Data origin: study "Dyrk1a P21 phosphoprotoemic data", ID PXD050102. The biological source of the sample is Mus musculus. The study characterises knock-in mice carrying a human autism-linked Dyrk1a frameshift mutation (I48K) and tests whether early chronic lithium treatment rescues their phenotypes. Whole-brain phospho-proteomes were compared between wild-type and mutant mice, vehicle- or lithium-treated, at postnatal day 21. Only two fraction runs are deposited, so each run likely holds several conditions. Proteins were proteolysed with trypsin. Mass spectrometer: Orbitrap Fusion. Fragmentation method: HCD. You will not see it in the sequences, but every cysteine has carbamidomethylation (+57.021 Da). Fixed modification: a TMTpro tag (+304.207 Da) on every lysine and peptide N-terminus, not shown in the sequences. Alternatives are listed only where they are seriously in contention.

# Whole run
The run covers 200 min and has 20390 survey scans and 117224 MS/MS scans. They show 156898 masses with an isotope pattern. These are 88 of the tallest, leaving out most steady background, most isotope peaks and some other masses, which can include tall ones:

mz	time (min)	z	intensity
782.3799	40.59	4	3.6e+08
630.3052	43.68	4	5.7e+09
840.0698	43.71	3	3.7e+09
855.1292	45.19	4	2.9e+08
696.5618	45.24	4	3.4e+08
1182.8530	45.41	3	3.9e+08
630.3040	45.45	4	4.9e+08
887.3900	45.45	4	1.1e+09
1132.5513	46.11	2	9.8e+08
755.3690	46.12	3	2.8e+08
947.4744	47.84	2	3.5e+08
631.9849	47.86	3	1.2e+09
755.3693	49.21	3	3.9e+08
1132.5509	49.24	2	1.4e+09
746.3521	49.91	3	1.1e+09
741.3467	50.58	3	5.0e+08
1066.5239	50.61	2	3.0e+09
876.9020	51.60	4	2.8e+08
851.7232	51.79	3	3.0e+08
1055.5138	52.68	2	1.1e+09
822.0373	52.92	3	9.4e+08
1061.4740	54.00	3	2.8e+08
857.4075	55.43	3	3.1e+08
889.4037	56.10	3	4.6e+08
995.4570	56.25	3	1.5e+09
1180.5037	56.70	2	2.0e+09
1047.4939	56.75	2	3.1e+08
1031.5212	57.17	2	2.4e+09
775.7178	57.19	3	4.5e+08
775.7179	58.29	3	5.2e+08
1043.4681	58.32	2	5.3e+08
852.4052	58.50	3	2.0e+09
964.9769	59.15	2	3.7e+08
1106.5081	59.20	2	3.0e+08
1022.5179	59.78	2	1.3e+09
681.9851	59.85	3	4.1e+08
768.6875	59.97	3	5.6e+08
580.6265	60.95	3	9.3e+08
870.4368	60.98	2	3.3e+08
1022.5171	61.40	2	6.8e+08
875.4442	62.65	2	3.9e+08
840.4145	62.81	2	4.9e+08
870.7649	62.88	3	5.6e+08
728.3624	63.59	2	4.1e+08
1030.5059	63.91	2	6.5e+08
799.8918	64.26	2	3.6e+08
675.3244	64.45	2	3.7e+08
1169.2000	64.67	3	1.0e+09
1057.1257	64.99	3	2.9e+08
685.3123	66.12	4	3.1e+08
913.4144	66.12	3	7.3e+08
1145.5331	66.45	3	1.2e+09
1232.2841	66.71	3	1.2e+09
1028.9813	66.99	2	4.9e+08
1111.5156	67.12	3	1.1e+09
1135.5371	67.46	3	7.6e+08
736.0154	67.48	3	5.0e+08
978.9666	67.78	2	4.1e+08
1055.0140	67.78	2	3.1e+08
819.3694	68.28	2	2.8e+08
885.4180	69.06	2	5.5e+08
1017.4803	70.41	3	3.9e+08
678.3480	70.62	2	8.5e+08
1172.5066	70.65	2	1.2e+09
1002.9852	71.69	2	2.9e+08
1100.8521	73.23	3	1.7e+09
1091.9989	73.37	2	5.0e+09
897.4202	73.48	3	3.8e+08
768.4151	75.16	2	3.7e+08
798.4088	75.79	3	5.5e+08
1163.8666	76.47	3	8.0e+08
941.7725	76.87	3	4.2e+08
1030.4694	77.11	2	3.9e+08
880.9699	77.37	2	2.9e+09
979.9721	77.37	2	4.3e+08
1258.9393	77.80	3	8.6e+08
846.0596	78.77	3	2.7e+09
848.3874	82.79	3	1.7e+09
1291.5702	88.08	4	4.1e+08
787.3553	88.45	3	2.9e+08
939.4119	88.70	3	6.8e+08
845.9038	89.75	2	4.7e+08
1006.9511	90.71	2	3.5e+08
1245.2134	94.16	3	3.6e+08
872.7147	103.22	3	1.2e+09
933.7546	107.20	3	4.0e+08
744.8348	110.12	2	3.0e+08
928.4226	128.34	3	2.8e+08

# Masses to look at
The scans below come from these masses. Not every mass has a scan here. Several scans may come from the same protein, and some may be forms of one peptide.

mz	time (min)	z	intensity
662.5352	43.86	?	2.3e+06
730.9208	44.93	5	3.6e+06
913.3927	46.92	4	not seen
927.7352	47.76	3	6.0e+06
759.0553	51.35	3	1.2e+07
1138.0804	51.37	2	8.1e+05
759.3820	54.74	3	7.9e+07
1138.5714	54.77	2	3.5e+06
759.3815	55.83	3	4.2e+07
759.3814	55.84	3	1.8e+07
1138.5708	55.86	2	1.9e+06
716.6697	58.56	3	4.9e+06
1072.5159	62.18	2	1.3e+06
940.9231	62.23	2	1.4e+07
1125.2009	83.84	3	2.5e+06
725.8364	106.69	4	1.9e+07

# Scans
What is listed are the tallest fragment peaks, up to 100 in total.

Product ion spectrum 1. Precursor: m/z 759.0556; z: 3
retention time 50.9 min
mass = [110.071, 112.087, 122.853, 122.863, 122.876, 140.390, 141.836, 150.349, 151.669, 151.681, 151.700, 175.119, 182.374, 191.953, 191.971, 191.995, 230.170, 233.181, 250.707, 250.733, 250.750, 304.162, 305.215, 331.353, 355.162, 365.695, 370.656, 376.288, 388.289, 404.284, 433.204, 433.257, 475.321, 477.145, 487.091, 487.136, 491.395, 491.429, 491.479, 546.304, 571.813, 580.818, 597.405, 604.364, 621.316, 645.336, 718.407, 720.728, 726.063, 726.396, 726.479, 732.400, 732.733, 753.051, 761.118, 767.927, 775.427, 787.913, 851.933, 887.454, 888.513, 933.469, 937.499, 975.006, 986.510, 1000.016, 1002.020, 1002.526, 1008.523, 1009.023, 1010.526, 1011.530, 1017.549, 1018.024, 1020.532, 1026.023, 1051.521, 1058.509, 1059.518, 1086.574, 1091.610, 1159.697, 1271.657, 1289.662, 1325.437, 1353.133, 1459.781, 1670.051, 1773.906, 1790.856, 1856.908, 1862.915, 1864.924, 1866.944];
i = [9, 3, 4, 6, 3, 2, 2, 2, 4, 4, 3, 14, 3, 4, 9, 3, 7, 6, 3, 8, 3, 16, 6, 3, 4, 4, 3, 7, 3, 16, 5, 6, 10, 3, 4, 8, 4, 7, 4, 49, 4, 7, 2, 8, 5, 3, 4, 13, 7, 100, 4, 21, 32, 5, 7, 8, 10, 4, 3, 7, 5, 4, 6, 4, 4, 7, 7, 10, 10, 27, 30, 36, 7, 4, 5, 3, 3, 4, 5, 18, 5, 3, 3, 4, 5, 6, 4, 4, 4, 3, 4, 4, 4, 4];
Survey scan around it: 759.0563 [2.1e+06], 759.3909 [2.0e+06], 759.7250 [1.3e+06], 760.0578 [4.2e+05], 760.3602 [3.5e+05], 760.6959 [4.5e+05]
Peaks accounted for: 112.087 immonium R-NH3, 175.119 y(1), 304.162 y(2), 305.215 intact tag, 376.288 a(1), 404.284 b(1), 433.204 y(3), 433.257 y(4)^2+, 475.321 b(2), 546.304 y(6)^2+, 580.818 y(7)-H3PO4^2+, 604.364 b(3), 645.336 y(8)-H3PO4^2+, 718.407 b(4), 726.396 p-H3PO4^3+, 753.051 p-H2O^3+, 775.427 b(5), 851.933 y(12)-H3PO4^2+, 887.454 y(13)-H3PO4^2+, 888.513 b(6), 986.510 b(12)^2+, 1017.549 b(7), 1086.574 b(8)-H3PO4, 1091.610 y(6), 1289.662 y(8)-H3PO4, 1459.781 y(10)-H3PO4, 1773.906 y(13)-H3PO4
Hits:
1. VAENGLES(ph)PEKEER - secure, 99%

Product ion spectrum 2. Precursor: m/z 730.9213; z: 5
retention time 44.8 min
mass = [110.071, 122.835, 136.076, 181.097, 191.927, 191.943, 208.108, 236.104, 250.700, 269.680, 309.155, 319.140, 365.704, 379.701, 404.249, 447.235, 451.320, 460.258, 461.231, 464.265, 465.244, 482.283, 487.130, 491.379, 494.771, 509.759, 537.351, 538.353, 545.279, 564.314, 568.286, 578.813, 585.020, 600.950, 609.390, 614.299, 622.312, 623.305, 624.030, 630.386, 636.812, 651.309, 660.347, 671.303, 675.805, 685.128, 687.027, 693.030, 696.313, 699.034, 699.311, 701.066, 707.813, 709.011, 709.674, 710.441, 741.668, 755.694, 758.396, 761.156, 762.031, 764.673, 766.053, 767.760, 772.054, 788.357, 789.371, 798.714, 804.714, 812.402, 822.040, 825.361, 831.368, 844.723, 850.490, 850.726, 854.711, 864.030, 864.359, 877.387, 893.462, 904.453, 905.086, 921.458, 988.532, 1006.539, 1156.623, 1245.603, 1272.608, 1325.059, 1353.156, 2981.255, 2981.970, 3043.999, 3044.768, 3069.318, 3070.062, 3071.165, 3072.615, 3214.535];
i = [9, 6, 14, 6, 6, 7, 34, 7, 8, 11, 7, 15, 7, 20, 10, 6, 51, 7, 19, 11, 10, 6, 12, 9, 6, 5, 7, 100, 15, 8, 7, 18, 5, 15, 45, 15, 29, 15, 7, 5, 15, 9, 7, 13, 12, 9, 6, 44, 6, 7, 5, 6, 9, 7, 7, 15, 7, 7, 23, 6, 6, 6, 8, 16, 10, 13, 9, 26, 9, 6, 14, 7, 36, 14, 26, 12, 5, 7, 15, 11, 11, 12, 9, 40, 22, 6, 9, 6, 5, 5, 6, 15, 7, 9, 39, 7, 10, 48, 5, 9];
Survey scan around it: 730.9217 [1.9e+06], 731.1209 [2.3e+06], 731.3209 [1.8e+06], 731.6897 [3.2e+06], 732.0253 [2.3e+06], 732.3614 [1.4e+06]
Peaks accounted for: 110.071 immonium H, 269.680 y(2)^2+, 404.249 y(5)^2+, 451.320 y(1), 465.244 b(1), 538.353 y(2), 564.314 b(2), 609.390 y(3), 622.312 b(8)-H3PO4^2+, 671.303 b(8)^2+, 710.441 y(4), 741.668 b(15)^3+, 788.357 b(10)^2+, 864.030 b(18)^3+, 864.359 b(18)^3+ isotope, 904.453 b(5)
Hits:
1. CVPQDNRS(ph)PHRS(ph)PVQS(ph)AESS(ph)PTASK - uncertain, 45%
2. CVPQDNRS(ph)PHRS(ph)PVQSAES(ph)S(ph)PTASK - outside chance, 30%
3. CVPQDNRS(ph)PHRS(ph)PVQS(ph)AES(ph)SPTASK - outside chance, 10%
4. CVPQDNRS(ph)PHRSPVQS(ph)AES(ph)S(ph)PTASK - outside chance, 10%
The site of the modification is ambiguous.

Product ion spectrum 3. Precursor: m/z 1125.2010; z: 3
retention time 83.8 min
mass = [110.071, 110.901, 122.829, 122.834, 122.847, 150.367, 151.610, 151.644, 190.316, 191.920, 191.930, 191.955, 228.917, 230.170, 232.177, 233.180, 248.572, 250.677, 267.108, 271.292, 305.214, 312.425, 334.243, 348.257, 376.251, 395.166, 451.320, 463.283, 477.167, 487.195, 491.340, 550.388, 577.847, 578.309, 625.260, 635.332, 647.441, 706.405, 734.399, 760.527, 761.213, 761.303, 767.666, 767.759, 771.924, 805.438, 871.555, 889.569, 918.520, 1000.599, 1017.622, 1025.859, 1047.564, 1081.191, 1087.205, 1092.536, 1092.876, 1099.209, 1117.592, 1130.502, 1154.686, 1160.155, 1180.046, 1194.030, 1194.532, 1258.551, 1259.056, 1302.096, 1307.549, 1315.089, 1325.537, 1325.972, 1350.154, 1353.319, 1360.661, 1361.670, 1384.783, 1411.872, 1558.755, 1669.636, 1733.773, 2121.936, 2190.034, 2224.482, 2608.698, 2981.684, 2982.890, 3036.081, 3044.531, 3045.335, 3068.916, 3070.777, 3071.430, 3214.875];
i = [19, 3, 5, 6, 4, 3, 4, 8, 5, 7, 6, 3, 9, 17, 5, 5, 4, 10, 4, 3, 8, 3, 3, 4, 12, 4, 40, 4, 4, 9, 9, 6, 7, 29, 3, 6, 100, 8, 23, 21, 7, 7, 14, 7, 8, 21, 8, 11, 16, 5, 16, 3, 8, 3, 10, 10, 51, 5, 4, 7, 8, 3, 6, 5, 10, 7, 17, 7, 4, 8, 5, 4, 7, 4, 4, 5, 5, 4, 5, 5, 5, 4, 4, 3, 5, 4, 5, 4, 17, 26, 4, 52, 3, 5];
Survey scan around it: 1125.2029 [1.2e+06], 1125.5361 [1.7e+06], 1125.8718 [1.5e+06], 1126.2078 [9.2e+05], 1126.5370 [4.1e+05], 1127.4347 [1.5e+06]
Peaks accounted for: 110.071 immonium H, 267.108 internal-EH, 305.214 intact tag, 348.257 a(1), 376.251 b(1), 395.166 internal-EHQ, 451.320 y(1), 463.283 b(2), 550.388 y(2), 577.847 y(7)^2+, 578.309 b(3), 635.332 b(4), 647.441 y(3), 706.405 a(5), 734.399 b(5), 760.527 y(4), 771.924 y(11)^2+, 805.438 b(6), 871.555 y(5)-H2O, 889.569 y(5), 918.520 b(7), 1000.599 y(6)-NH3, 1017.622 y(6), 1047.564 b(8), 1092.536 p-H3PO4^3+, 1154.686 y(7), 1194.030 b(20)-H3PO4^2+, 1194.532 b(20)-H3PO4^2+ isotope, 1258.551 b(21)-H3PO4^2+, 1259.056 b(21)-H3PO4^2+ isotope, 1315.089 b(22)-H3PO4^2+, 1360.661 b(11)-H3PO4, 1361.670 b(11)-H3PO4 isotope, 1384.783 y(9), 1733.773 b(14)-H3PO4, 2121.936 b(18)-H3PO4
Hits:
1. ASDGVALES(ph)EDEEDSATEHQELPVK - secure, 99%

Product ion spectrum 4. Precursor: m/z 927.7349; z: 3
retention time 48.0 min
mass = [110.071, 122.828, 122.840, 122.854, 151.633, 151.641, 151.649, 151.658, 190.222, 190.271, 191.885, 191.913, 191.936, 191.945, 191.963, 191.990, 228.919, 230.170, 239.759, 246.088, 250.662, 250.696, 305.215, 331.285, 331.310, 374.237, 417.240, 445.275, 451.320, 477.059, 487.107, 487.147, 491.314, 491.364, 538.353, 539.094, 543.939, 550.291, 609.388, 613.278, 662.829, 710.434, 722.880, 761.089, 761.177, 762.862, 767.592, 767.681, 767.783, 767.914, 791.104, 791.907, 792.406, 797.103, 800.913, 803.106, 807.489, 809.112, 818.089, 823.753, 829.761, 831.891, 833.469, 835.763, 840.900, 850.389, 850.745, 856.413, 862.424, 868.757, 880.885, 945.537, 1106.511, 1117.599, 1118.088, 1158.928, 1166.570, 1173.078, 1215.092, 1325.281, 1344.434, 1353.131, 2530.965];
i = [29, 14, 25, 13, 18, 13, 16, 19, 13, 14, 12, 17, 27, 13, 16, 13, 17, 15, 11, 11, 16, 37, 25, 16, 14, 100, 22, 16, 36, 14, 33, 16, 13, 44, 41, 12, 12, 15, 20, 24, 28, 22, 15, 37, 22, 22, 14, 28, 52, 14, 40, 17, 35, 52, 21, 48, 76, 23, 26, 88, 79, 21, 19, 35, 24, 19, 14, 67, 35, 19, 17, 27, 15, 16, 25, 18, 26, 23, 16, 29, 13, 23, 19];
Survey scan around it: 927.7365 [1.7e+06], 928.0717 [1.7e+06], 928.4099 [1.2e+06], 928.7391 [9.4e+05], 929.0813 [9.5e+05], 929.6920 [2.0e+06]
Peaks accounted for: 110.071 immonium H, 305.215 intact tag, 451.320 y(1), 538.353 y(2), 609.388 y(3), 613.278 b(7)^2+, 710.434 y(4), 807.489 y(5), 862.424 b(4), 1106.511 y(17)-H3PO4^2+
Hits:
1. S(ph)PHRS(ph)PVQSAES(ph)S(ph)PTASK - uncertain, 50%
2. S(ph)PHRS(ph)PVQS(ph)AESS(ph)PTASK - outside chance, 30%
3. S(ph)PHRS(ph)PVQS(ph)AES(ph)SPTASK - outside chance, 5%
The site of the modification is ambiguous.

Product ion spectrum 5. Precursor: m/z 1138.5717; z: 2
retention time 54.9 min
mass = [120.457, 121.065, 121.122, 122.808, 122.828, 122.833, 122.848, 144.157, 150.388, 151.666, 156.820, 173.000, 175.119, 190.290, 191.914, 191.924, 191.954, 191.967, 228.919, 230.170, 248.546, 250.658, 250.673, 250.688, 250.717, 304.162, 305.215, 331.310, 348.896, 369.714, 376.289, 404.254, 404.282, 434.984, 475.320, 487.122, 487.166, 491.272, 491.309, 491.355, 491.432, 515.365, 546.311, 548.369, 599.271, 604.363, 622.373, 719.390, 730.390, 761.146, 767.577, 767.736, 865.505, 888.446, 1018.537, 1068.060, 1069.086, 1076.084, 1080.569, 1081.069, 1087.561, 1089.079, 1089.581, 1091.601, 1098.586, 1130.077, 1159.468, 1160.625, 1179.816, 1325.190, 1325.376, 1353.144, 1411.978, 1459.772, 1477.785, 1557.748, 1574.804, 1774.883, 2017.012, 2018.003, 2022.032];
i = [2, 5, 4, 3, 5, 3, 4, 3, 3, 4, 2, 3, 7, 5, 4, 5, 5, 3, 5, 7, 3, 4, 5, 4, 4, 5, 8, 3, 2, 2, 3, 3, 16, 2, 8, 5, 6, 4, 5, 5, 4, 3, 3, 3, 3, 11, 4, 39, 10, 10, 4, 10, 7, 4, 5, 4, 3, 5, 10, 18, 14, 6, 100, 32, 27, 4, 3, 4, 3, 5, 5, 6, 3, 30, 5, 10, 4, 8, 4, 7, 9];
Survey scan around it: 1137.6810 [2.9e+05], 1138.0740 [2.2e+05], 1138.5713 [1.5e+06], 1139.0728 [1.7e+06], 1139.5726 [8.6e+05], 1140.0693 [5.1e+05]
Against scan 1, the neutral mass is about 0.98 Da heavier. The peaks in common include that scan's b(1), b(2), b(3), y(1), y(2) and y(6). Moved by the same mass: scan 1's b(4) to 719.390, b(7) to 1018.537.
Peaks accounted for: 175.119 y(1), 304.162 y(2), 305.215 intact tag, 376.289 a(1), 404.282 b(1), 475.320 b(2), 604.363 b(3), 719.390 b(4), 730.390 y(10)-H3PO4^2+, 865.505 y(4), 1018.537 b(7), 1087.561 b(8)-H3PO4, 1089.581 p-H3PO4^2+, 1091.601 y(6), 1160.625 y(7)-H3PO4, 1459.772 y(10)-H3PO4, 1557.748 y(10), 1574.804 y(11)-H3PO4, 1774.883 y(13)-H3PO4
Hits:
1. VAEN(deam)GLES(ph)PEKEER - probable, 90%

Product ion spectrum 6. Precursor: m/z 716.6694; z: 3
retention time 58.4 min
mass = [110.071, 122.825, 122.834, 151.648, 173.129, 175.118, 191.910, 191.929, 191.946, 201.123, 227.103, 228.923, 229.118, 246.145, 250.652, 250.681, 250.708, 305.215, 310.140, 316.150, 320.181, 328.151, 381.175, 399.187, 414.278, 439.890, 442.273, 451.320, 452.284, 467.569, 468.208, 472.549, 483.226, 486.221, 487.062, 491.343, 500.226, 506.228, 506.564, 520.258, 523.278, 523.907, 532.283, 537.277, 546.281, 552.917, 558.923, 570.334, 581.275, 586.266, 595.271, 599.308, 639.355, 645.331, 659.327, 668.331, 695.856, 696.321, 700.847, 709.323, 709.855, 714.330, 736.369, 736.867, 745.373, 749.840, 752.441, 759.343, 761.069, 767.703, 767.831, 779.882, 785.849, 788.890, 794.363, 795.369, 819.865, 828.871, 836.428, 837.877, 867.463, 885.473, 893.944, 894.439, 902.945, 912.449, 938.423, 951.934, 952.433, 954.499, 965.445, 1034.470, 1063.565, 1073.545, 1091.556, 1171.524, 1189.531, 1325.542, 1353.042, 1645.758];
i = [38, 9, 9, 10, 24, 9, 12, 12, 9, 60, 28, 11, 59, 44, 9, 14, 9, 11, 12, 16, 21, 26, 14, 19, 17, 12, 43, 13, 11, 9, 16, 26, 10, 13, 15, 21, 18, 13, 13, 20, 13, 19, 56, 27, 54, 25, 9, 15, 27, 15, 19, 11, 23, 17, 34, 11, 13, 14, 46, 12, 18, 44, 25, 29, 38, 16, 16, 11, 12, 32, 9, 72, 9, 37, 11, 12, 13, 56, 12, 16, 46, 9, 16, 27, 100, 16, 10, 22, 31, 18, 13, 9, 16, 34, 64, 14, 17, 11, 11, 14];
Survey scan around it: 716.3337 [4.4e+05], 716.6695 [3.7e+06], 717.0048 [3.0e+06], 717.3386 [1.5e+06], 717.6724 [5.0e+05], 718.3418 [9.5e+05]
Peaks accounted for: 110.071 immonium H, 173.129 internal-SI-CO, 201.123 internal-SI, 227.103 internal-PE, 229.118 y(2)-NH3, 246.145 y(2), 305.215 intact tag, 310.140 internal-PET-H2O, 316.150 internal-LDS, 320.181 b(3)-H3PO4^2+, 328.151 internal-PET, 399.187 internal-PETA, 414.278 a(1), 442.273 b(1), 483.226 b(5)^2+, 486.221 internal-PETAS, 546.281 b(7)-H3PO4^2+, 570.334 b(2), 586.266 b(7)-H2O^2+, 595.271 b(7)^2+, 599.308 internal-PETASI, 639.355 b(3)-H3PO4, 659.327 b(9)-H3PO4^2+, 709.855 b(10)-H3PO4^2+, 745.373 b(11)-H3PO4^2+, 749.840 b(10)-H2O^2+, 752.441 b(4)-H3PO4, 785.849 b(11)-NH3^2+, 788.890 b(12)-H3PO4^2+, 794.363 b(11)^2+, 828.871 b(12)-H2O^2+, 837.877 b(12)^2+, 867.463 b(5)-H3PO4, 902.945 b(14)-H3PO4^2+, 951.934 b(14)^2+, 952.433 b(14)^2+ isotope, 954.499 b(6)-H3PO4, 965.445 b(5), 1034.470 b(6)-H2O, 1091.556 b(7)-H3PO4, 1171.524 b(7)-H2O, 1189.531 b(7)
Hits:
1. HQS(ph)LDSHPETASIDLN - secure, 99%

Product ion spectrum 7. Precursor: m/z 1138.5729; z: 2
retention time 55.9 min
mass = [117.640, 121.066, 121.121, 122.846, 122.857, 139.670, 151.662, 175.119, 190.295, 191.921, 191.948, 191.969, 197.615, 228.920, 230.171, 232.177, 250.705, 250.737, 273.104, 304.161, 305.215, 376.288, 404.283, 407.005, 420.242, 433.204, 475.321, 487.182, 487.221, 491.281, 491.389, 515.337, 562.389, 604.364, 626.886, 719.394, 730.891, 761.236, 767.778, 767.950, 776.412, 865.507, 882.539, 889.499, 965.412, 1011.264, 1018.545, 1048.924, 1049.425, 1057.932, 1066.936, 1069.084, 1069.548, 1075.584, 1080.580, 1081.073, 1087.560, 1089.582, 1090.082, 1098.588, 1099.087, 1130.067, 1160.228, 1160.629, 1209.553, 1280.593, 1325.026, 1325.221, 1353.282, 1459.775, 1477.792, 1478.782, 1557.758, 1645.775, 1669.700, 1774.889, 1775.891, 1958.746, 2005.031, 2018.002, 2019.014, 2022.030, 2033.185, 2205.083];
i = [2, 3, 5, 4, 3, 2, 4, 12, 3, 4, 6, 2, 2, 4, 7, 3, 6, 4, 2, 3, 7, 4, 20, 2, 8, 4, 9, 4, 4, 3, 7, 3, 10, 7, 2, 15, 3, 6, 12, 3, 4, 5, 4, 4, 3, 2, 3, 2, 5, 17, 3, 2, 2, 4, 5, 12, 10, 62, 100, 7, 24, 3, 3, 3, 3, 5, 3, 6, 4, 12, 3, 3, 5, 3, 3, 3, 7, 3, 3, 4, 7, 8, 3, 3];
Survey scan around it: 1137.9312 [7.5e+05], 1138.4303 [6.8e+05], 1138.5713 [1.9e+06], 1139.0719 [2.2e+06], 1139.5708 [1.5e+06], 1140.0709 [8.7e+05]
Same precursor as scan 5. Shared peaks include that scan's b(2), b(3), b(4), b(7), y(1), y(2), y(4) and y(10).
Peaks accounted for: 175.119 y(1), 304.161 y(2), 305.215 intact tag, 376.288 a(1), 404.283 b(1), 433.204 y(3), 475.321 b(2), 604.364 b(3), 719.394 b(4), 776.412 b(5), 865.507 y(4), 889.499 b(6), 1018.545 b(7), 1087.560 b(8)-H3PO4, 1089.582 p-H3PO4^2+, 1090.082 p-H3PO4^2+ isotope, 1130.067 p-NH3^2+, 1160.629 y(7)-H3PO4, 1459.775 y(10)-H3PO4, 1557.758 y(10), 1774.889 y(13)-H3PO4
Hits:
1. VAEN(deam)GLES(ph)PEKEER - probable, 90%

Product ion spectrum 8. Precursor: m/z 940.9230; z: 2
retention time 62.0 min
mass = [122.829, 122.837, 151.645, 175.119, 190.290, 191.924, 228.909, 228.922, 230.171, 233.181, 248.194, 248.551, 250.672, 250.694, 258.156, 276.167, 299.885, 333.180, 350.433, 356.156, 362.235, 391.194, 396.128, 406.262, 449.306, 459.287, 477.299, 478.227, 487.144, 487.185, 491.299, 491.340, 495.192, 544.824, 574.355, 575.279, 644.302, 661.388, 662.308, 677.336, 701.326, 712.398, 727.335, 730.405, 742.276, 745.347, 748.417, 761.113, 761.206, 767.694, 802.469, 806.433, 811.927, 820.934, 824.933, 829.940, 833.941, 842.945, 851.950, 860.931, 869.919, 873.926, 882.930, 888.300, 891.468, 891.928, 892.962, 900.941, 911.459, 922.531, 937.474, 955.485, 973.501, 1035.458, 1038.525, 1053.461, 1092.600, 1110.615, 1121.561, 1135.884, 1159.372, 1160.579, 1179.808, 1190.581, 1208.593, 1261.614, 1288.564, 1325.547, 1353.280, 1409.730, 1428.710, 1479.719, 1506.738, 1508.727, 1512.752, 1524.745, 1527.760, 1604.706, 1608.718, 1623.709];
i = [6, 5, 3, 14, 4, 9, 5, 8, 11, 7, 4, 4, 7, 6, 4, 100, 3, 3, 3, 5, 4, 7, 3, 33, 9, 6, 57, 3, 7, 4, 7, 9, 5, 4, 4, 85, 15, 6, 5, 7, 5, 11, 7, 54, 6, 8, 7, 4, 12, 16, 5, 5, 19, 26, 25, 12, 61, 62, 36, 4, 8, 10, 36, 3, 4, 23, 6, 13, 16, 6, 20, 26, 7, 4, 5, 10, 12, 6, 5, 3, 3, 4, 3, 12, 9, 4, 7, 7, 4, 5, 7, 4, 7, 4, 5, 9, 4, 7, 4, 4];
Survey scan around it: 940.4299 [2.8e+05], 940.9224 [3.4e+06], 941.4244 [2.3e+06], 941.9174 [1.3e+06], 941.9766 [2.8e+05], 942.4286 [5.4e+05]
Peaks accounted for: 175.119 y(1), 258.156 y(2)-H2O, 276.167 y(2), 391.194 y(3), 406.262 b(1), 449.306 a(2), 459.287 b(2)-H2O, 477.299 b(2), 478.227 y(4), 574.355 b(3), 575.279 y(5), 644.302 y(6)-H3PO4, 661.388 b(4), 730.405 b(5)-H3PO4, 742.276 y(6), 745.347 y(7)-H3PO4, 891.928 p-H3PO4^2+, 955.485 y(9)-H3PO4, 1035.458 y(9)-H2O, 1038.525 b(7), 1053.461 y(9), 1121.561 b(8)-H2O, 1208.593 b(9)-H3PO4, 1288.564 b(9)-H2O
Hits:
1. TAPSS(ph)PLTS(ph)PSDTR - probable, 95%

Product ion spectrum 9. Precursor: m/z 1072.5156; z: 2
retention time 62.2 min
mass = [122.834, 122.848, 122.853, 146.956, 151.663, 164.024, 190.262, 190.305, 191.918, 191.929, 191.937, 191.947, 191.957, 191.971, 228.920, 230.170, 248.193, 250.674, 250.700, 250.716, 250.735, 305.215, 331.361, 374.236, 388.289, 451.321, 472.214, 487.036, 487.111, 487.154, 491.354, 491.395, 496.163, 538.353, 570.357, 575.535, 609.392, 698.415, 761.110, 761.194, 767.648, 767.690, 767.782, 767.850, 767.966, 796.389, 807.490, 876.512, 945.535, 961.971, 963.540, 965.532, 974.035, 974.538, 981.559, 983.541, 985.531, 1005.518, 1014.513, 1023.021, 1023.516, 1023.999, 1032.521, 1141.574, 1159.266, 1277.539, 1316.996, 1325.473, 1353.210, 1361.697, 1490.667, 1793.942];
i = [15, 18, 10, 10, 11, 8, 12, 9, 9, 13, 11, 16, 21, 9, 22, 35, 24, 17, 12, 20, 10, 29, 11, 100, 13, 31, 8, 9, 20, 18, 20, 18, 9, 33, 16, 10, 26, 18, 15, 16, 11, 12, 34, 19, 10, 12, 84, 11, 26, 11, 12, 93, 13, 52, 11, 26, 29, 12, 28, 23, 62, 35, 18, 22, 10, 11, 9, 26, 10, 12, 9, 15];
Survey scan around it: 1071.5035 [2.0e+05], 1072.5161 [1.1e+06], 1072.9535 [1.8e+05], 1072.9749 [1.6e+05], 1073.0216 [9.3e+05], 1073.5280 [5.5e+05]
Peaks accounted for: 305.215 intact tag, 451.321 y(1), 472.214 b(1), 538.353 y(2), 570.357 b(3)-H3PO4, 609.392 y(3), 698.415 b(4)-H3PO4, 796.389 b(4), 807.490 y(5), 876.512 y(6)-H3PO4, 963.540 y(7)-H3PO4, 985.531 b(7)-H3PO4, 1023.516 p-H3PO4^2+
Hits:
1. S(ph)PVQSAESS(ph)PTASK - probable, 95%

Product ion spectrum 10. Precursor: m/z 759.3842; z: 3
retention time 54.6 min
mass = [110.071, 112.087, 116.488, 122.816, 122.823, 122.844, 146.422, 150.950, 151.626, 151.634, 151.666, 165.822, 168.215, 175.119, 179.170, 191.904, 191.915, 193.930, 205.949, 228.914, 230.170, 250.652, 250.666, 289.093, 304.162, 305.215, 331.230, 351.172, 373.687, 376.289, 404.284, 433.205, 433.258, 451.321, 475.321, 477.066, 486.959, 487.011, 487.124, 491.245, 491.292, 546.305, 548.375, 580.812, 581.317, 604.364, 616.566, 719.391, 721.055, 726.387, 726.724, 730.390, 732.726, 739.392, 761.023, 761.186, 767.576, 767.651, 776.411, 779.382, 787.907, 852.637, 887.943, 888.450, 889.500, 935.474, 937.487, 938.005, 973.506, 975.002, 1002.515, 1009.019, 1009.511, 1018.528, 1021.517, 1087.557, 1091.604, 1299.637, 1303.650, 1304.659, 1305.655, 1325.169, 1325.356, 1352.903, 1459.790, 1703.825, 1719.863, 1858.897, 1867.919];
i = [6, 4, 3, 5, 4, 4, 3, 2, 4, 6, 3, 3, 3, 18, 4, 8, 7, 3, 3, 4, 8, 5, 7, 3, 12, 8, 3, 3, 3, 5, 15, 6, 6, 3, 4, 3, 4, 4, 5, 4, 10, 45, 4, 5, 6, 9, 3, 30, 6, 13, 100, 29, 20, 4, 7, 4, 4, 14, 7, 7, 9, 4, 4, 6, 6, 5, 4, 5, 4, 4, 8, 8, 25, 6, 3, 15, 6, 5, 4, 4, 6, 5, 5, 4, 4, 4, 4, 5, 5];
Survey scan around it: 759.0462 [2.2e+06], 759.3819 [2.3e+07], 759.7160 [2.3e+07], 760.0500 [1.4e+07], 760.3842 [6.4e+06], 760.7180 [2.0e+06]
The same neutral mass as scan 7, in a different charge state. The peaks in common include that scan's b(2), b(3), b(4), b(5), b(6), y(1), y(2) and y(3).
Peaks accounted for: 112.087 immonium R-NH3, 175.119 y(1), 304.162 y(2), 305.215 intact tag, 376.289 a(1), 404.284 b(1), 433.205 y(3), 433.258 y(4)^2+, 475.321 b(2), 546.305 y(6)^2+, 580.812 y(7)-H3PO4^2+, 581.317 y(7)-H3PO4^2+ isotope, 604.364 b(3), 719.391 b(4), 726.724 p-H3PO4^3+, 730.390 y(10)-H3PO4^2+, 776.411 b(5), 779.382 y(10)^2+, 787.907 y(11)-H3PO4^2+, 887.943 y(13)-H3PO4^2+, 888.450 y(13)-H3PO4^2+ isotope, 889.500 b(6), 938.005 b(12)-H3PO4^2+, 1087.557 b(8)-H3PO4, 1091.604 y(6)
Hits:
1. VAEN(deam)GLES(ph)PEKEER - probable, 90%

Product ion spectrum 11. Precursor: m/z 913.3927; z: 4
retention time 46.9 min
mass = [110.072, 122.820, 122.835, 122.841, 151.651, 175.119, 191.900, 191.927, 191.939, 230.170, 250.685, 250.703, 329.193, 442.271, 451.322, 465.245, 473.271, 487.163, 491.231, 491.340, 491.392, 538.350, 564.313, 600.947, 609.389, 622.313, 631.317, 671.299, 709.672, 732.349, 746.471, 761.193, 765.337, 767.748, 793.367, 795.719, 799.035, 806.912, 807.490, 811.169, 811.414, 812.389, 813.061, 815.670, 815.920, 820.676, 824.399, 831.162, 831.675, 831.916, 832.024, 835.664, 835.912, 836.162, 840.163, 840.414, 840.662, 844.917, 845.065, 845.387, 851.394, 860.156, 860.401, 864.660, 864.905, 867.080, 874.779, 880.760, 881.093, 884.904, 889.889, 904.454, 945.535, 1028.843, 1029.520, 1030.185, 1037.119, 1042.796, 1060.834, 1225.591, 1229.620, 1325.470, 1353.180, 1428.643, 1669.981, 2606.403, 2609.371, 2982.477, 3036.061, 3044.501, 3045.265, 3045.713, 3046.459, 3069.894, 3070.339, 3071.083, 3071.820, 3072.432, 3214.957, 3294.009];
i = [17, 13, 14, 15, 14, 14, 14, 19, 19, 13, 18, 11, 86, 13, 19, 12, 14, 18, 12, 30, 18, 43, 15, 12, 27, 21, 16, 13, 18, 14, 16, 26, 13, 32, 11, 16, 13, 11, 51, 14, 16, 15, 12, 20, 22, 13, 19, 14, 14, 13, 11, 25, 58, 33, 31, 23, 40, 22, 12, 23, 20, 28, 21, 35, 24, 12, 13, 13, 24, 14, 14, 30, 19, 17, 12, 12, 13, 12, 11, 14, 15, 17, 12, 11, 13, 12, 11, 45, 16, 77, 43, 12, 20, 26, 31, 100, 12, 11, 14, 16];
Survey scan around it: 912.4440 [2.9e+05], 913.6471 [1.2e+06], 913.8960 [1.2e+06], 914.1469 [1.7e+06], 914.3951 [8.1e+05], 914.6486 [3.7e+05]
Peaks accounted for: 110.072 immonium H, 451.322 y(1), 465.245 b(1), 538.350 y(2), 564.313 b(2), 609.389 y(3), 622.313 b(8)-H3PO4^2+, 671.299 b(8)^2+, 807.490 y(5), 904.454 b(5)
Hits:
1. CVPQDNRS(ph)PHRS(ph)PVQS(ph)AESS(ph)PTASK - uncertain, 50%
2. CVPQDNRS(ph)PHRS(ph)PVQSAES(ph)S(ph)PTASK - outside chance, 20%
3. CVPQDNRS(ph)PHRS(ph)PVQS(ph)AES(ph)SPTASK - outside chance, 15%
The site of the modification is ambiguous.

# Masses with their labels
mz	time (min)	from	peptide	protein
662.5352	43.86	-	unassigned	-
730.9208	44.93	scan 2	CVPQDNRS(ph)PHRS(ph)PVQS(ph)AESS(ph)PTASK (site uncertain)	Tex2
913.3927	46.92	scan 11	CVPQDNRS(ph)PHRS(ph)PVQS(ph)AESS(ph)PTASK (only a guess)	Tex2, if the peptide is right
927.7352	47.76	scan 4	S(ph)PHRS(ph)PVQSAES(ph)S(ph)PTASK (site uncertain)	Tex2
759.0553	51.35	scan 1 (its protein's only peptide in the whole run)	VAENGLES(ph)PEKEER	Lmtk3 (rests on one peptide)
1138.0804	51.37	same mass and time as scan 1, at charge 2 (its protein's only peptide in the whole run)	VAENGLES(ph)PEKEER	Lmtk3 (rests on one peptide)
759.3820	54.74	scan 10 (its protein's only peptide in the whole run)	VAEN(deam)GLES(ph)PEKEER	Lmtk3 (rests on one peptide)
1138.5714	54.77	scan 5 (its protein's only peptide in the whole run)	VAEN(deam)GLES(ph)PEKEER	Lmtk3 (rests on one peptide)
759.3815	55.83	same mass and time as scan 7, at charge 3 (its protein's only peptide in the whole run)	VAEN(deam)GLES(ph)PEKEER	Lmtk3 (rests on one peptide)
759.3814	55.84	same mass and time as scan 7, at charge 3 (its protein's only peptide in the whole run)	VAEN(deam)GLES(ph)PEKEER	Lmtk3 (rests on one peptide)
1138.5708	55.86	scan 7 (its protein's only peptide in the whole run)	VAEN(deam)GLES(ph)PEKEER	Lmtk3 (rests on one peptide)
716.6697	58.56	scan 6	HQS(ph)LDSHPETASIDLN	Tiam2
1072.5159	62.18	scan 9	S(ph)PVQSAESS(ph)PTASK	Tex2
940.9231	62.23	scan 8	TAPSS(ph)PLTS(ph)PSDTR	Tex2
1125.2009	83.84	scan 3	ASDGVALES(ph)EDEEDSATEHQELPVK	Tex2
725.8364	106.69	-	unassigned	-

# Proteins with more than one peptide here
- Scans 2, 3, 4, 8 and 9: 5 peptides of Testis-expressed protein 2 (Tex2, Q6ZPJ0). These scans cover residues 261-274, 448-472 and 784-808 of its 1128 residues. Scan 11 may belong here too.